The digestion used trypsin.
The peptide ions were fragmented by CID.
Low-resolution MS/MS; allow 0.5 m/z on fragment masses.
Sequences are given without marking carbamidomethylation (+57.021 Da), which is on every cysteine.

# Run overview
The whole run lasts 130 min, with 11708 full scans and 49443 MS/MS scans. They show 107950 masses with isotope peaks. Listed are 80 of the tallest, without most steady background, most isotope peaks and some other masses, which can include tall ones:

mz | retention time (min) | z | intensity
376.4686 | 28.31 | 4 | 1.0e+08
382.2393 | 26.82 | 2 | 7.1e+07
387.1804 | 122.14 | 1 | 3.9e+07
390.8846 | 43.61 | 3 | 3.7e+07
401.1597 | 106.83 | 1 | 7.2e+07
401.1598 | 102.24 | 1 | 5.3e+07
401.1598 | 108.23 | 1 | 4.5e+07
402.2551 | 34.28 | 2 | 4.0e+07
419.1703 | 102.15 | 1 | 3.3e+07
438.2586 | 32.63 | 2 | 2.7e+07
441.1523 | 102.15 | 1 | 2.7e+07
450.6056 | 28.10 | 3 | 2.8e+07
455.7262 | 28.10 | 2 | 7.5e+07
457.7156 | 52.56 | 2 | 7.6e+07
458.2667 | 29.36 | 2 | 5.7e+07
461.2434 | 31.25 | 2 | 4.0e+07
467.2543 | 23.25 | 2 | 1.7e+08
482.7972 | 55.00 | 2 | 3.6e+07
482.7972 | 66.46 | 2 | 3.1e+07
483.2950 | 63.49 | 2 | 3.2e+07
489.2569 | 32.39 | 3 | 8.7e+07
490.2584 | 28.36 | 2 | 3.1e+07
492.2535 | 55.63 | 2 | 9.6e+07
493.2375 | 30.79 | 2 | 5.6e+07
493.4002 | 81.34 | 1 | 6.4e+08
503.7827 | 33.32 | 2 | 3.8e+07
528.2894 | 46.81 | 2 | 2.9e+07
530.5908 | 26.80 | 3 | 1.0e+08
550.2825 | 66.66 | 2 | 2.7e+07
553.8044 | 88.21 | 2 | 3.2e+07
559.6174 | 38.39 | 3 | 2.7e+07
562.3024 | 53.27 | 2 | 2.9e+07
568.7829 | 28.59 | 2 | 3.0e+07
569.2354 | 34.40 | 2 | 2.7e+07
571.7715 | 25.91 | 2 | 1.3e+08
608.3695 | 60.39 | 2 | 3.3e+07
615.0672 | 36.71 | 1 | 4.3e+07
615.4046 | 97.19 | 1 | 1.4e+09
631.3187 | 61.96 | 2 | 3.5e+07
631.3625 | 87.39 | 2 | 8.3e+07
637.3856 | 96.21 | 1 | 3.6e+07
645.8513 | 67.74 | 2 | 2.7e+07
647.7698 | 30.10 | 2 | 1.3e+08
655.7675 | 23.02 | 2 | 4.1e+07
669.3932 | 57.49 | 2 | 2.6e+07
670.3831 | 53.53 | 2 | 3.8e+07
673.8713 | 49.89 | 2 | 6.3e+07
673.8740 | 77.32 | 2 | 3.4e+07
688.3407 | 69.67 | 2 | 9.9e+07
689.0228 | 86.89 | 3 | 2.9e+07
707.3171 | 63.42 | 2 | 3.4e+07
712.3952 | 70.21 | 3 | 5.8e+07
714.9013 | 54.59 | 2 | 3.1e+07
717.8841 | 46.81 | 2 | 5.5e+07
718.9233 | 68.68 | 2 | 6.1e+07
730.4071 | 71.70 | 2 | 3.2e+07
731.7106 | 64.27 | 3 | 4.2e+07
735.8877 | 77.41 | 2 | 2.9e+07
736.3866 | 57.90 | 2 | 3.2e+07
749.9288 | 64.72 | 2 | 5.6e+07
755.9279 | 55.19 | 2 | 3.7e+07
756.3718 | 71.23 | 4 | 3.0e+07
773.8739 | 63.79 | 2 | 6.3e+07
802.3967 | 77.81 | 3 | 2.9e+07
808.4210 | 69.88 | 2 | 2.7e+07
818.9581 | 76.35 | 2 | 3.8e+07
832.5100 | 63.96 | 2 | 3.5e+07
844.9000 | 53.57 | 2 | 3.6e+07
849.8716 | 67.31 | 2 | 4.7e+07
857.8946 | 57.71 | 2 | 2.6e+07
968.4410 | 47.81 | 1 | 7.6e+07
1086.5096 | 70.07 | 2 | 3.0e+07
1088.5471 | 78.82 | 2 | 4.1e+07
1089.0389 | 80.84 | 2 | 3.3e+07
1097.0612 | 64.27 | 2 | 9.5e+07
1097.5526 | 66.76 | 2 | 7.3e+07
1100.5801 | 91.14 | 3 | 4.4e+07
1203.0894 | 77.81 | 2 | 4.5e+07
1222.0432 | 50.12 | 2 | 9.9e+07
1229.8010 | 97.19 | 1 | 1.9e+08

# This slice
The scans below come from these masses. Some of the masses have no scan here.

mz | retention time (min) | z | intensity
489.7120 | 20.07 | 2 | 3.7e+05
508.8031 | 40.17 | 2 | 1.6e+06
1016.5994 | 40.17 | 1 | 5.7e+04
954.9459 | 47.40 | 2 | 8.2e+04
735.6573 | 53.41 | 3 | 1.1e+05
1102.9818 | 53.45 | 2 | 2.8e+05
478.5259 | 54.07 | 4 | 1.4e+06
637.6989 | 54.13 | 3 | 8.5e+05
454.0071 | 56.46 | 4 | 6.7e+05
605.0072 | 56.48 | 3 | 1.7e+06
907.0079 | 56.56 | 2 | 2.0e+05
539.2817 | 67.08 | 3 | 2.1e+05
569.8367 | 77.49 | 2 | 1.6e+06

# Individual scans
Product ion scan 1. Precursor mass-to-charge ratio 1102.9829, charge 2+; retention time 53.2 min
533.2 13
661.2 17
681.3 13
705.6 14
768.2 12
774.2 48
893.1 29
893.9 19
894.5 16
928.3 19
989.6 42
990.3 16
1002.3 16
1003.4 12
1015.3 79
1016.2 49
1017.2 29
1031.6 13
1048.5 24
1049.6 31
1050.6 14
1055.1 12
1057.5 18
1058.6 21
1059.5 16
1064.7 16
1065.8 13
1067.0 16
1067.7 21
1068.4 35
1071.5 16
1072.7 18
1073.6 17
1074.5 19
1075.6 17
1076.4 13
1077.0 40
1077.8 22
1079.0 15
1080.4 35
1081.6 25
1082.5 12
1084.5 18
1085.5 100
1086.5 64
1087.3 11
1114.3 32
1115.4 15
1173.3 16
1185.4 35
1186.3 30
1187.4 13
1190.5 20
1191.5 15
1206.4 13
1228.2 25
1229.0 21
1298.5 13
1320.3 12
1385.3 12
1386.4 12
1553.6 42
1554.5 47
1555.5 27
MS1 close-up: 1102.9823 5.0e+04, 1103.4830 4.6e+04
Ranked matches:
1) NLYCTPASLAVSCSSMQCR [very high]
Explained peaks:
- 533.2: b4-H2O
- 681.3: y5
- 768.2: y6
- 928.3: y7
- 989.6: y17++
- 1002.3: b9-H2O
- 1015.3: y8
- 1016.2: y8 isotope
- 1114.3: y9
- 1115.4: y9 isotope
- 1185.4: y10
- 1186.3: y10 isotope
- 1190.5: b11
- 1191.5: b11 isotope
- 1298.5: y11
- 1385.3: y12
- 1386.4: y12 isotope
- 1553.6: y14
- 1554.5: y14 isotope

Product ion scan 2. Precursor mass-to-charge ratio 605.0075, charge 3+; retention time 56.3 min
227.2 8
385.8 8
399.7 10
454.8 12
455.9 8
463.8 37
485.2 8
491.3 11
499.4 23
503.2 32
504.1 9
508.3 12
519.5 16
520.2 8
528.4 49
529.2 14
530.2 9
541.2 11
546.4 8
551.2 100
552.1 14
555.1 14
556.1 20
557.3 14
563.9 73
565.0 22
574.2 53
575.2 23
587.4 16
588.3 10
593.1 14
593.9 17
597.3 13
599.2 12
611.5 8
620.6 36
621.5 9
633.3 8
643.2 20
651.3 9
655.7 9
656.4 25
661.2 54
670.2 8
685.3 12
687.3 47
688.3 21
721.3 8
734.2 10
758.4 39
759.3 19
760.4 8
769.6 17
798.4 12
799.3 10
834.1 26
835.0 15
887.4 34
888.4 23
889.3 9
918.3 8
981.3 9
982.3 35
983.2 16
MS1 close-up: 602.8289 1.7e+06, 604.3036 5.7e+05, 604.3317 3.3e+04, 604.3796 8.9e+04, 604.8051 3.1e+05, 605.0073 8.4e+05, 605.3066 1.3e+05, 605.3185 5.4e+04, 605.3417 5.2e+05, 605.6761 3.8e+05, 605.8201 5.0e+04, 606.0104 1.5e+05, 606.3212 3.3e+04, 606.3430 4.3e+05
Ranked matches:
1) KKVEAELQEALANLEK [very high]
Explained peaks:
- 399.7: b7++
- 454.8: b8-H2O++
- 463.8: b8++
- 503.2: y4
- 504.1: y4 isotope
- 508.3: y9++
- 528.4: b9++
- 563.9: b10++
- 574.2: y5
- 575.2: y5 isotope
- 599.2: parent-H2O+++
- 611.5: b11-H2O++
- 620.6: b11++
- 655.7: b12++ or y12-H2O++
- 670.2: y6-NH3
- 685.3: b6
- 687.3: y6
- 688.3: y6 isotope
- 758.4: y7
- 759.3: y7 isotope
- 769.6: b14++
- 798.4: b7
- 834.1: b15++ or y15-H2O++
- 887.4: y8
- 888.4: y8 isotope

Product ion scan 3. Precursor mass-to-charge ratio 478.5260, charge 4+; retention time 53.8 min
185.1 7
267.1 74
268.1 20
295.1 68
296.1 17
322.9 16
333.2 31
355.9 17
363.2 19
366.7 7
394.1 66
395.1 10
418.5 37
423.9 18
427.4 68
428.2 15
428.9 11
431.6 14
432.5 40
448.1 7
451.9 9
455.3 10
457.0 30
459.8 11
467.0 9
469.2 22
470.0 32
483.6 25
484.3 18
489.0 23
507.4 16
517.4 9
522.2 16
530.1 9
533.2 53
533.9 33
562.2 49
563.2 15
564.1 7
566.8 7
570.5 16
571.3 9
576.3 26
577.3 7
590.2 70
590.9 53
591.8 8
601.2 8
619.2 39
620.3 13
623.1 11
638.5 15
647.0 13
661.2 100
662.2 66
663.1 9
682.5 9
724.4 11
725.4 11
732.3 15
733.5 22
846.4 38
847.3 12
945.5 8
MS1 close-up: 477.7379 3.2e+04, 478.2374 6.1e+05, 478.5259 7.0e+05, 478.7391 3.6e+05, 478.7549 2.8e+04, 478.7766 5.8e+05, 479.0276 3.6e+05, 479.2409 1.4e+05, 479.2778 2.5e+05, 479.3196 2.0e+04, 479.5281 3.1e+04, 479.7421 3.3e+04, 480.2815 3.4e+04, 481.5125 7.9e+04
Ranked matches:
1) SPYVTALNVLQAHTLKR [very high]
Explained peaks:
- 185.1: b2
- 363.2: y6++
- 366.7: b7++
- 394.1: y10+++
- 423.9: b8++
- 427.4: y7++
- 517.4: y4
- 522.2: y14+++
- 530.1: b10++
- 533.2: y9++
- 590.2: y10++
- 601.2: b6-H2O
- 619.2: b6
- 620.3: b6 isotope
- 647.0: y11++
- 682.5: y12++
- 732.3: b7
- 846.4: b8
- 847.3: b8 isotope
- 945.5: b9

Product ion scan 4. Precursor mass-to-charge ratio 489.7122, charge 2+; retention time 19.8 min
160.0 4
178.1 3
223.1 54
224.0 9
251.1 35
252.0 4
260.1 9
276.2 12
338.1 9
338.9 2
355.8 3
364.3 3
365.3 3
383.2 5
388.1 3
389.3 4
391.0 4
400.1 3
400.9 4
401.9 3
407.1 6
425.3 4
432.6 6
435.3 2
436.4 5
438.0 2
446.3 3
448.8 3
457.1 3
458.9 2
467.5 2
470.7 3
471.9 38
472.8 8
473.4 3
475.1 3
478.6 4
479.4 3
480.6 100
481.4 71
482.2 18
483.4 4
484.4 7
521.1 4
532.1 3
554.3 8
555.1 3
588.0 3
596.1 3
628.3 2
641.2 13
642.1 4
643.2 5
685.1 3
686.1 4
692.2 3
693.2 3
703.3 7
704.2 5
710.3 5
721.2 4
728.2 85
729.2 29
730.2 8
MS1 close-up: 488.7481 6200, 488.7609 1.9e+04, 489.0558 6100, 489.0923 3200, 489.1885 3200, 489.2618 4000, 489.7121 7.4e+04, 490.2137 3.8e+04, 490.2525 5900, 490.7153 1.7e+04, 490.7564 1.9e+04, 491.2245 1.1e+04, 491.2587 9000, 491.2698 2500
Ranked matches:
1) SYSSYDTR [very high]
Explained peaks:
- 223.1: a2
- 251.1: b2
- 276.2: y2
- 338.1: b3
- 407.1: b4-H2O
- 480.6: parent-H2O++
- 554.3: y4
- 555.1: y4 isotope
- 641.2: y5
- 642.1: y5 isotope
- 703.3: b6
- 710.3: y6-H2O
- 728.2: y6
- 729.2: y6 isotope

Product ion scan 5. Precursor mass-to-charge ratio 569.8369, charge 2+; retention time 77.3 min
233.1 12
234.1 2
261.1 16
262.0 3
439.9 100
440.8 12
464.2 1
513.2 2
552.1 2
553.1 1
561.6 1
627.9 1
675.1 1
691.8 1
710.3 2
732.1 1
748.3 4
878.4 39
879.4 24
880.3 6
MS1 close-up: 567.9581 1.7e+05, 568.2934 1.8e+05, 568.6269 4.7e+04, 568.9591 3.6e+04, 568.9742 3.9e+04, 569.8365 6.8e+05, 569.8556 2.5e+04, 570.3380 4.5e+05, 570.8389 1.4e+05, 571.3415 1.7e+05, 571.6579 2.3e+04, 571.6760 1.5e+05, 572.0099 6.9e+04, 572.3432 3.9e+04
Ranked matches:
1) IFPAFVGFLK [moderate]
2) IFPAFVGFIK [very low]
The sequence fits with Ile and with Leu.
Explained peaks under the best match:
- 233.1: a2
- 261.1: b2
- 439.9: y8++
- 464.2: y4
- 513.2: y9++
- 878.4: y8

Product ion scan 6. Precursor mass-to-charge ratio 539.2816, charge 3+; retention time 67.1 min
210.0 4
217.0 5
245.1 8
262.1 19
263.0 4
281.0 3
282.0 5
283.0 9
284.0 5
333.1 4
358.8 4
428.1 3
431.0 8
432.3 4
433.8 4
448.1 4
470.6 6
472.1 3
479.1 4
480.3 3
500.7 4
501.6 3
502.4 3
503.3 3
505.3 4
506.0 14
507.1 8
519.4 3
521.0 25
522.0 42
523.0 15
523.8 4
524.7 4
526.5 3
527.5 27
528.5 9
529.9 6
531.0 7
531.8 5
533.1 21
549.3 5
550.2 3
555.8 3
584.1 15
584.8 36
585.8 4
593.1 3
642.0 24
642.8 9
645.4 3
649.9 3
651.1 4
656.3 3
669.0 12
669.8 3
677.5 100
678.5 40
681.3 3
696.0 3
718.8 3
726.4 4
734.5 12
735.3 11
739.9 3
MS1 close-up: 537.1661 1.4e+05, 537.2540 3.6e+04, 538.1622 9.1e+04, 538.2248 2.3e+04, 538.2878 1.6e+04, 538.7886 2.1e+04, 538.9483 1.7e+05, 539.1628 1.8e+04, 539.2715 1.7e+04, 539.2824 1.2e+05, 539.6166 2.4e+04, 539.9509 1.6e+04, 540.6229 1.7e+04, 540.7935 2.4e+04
Ranked matches:
1) FNADGGFHLLDALPK isolated at M+1 [very high]
Explained peaks:
- 262.1: b2
- 333.1: b3
- 505.3: b5
- 527.5: y9++
- 533.1: parent-H2O+++
- 584.8: y11++
- 642.0: y12++
- 677.5: y13++
- 734.5: y14++

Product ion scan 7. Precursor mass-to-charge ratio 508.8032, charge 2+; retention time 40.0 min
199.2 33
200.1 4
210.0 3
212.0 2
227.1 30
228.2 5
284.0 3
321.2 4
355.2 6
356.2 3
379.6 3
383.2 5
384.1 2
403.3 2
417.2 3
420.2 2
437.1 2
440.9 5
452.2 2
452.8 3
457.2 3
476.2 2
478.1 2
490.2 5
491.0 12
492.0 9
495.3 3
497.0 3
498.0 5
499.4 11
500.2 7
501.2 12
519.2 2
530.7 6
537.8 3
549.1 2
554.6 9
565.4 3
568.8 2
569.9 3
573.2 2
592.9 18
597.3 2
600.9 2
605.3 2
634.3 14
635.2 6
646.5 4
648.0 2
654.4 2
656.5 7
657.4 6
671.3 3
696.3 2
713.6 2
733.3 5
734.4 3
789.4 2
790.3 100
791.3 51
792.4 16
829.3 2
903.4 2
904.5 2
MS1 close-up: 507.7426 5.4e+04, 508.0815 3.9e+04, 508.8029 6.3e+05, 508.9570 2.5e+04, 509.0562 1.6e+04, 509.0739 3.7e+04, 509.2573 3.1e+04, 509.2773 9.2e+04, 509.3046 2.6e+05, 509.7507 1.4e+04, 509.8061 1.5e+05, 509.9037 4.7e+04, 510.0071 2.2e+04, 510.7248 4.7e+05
Ranked matches:
1) IIGVDVVSSK [very high]
Explained peaks:
- 199.2: a2
- 227.1: b2
- 284.0: b3
- 321.2: y3
- 355.2: a4
- 383.2: b4
- 420.2: y4
- 452.2: y9++
- 499.4: parent-H2O++
- 501.2: y5-H2O
- 597.3: b6
- 634.3: y6
- 635.2: y6 isotope
- 696.3: b7
- 733.3: y7
- 734.4: y7 isotope
- 790.3: y8
- 791.3: y8 isotope

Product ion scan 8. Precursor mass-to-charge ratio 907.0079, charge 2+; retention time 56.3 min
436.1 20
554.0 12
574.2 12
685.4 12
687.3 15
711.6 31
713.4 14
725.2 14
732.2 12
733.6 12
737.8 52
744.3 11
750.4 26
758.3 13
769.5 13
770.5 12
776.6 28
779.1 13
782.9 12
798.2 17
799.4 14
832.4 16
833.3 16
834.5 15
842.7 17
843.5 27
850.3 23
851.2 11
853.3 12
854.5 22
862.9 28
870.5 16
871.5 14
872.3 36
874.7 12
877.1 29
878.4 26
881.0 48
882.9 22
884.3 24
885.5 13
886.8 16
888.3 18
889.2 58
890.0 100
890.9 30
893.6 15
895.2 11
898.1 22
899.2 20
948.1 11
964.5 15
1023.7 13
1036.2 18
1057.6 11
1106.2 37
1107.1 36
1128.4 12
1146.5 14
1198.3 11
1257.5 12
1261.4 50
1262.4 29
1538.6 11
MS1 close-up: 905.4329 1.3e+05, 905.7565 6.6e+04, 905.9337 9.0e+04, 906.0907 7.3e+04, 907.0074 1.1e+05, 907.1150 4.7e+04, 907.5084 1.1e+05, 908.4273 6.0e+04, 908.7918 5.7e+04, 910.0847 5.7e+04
The same neutral mass as scan 2, at another charge and at about the same time. The peaks in common include scan 2's b6, b7, y5, y6 and y7.
Ranked matches:
1) KKVEAELQEALANLEK [high]
Explained peaks:
- 574.2: y5
- 685.4: b6
- 687.3: y6
- 758.3: y7
- 779.1: y14++
- 798.2: b7
- 870.5: y8-NH3
- 898.1: parent-H2O++
- 1257.5: y11

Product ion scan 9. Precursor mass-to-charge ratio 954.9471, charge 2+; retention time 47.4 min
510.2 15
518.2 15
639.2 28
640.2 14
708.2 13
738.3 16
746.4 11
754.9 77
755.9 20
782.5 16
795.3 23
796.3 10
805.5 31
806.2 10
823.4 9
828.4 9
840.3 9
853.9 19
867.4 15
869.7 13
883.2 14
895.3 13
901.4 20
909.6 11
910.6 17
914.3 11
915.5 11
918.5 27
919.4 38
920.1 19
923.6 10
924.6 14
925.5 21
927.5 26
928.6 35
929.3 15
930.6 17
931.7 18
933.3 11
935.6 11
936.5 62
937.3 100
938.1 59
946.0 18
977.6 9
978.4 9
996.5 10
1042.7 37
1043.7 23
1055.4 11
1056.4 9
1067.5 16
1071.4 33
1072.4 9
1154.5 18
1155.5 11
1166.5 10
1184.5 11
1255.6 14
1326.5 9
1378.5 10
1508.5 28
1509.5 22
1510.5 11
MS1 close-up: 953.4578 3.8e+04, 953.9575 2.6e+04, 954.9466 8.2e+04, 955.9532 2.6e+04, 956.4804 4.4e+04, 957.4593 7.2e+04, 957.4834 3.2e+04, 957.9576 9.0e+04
Ranked matches:
1) VAETPQESAEEVETYAR [very high]
Explained peaks:
- 510.2: y4
- 639.2: y5
- 640.2: y5 isotope
- 738.3: y6 or b7-NH3
- 754.9: y13++
- 805.5: y14++
- 867.4: y7
- 895.3: b9-H2O
- 946.0: parent-H2O++
- 996.5: y8
- 1042.7: b10
- 1043.7: b10 isotope
- 1067.5: y9
- 1154.5: y10
- 1155.5: y10 isotope
- 1508.5: y13
- 1509.5: y13 isotope

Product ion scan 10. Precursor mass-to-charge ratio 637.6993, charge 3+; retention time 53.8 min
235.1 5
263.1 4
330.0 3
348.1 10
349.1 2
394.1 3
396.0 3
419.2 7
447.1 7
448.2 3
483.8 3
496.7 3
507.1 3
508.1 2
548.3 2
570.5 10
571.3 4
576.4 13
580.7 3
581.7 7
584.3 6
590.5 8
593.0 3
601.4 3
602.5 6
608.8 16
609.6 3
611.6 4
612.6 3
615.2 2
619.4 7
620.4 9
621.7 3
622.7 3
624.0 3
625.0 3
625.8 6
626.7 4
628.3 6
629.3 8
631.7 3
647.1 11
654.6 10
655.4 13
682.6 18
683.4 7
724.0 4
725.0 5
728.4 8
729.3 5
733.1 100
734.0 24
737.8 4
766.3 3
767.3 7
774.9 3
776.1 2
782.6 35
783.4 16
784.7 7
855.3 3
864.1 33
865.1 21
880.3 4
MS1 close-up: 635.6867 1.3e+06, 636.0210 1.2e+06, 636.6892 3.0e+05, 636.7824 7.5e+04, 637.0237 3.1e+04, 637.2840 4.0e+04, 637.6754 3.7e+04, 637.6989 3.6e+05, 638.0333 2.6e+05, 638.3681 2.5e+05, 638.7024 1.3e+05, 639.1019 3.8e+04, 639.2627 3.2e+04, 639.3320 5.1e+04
The same neutral mass as scan 3, in a different charge state and at about the same time. Recurring here: scan 3's b6, y11++ and y12++.
Ranked matches:
1) SPYVTALNVLQAHTLKR [very high]
Explained peaks:
- 348.1: b3
- 447.1: b4
- 448.2: b4 isotope
- 548.3: b5
- 576.4: y15+++
- 608.8: y16+++
- 619.4: b6
- 620.4: b12-H2O++
- 629.3: b12++
- 647.1: y11++
- 654.6: y5
- 682.6: y12++
- 733.1: y13++
- 782.6: y14++
- 864.1: y15++

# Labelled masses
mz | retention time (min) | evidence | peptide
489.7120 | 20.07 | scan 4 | SYSSYDTR
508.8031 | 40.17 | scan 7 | IIGVDVVSSK
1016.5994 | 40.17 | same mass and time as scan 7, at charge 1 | IIGVDVVSSK
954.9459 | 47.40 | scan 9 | VAETPQESAEEVETYAR
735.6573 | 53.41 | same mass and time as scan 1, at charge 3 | NLYCTPASLAVSCSSMQCR
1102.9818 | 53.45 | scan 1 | NLYCTPASLAVSCSSMQCR
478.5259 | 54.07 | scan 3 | SPYVTALNVLQAHTLKR
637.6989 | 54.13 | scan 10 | SPYVTALNVLQAHTLKR
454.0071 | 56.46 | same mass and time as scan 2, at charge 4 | KKVEAELQEALANLEK
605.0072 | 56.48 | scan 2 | KKVEAELQEALANLEK
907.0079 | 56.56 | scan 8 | KKVEAELQEALANLEK
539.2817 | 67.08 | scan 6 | FNADGGFHLLDALPK isolated at M+1
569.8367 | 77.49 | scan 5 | IFPAFVGFLK (I or L uncertain)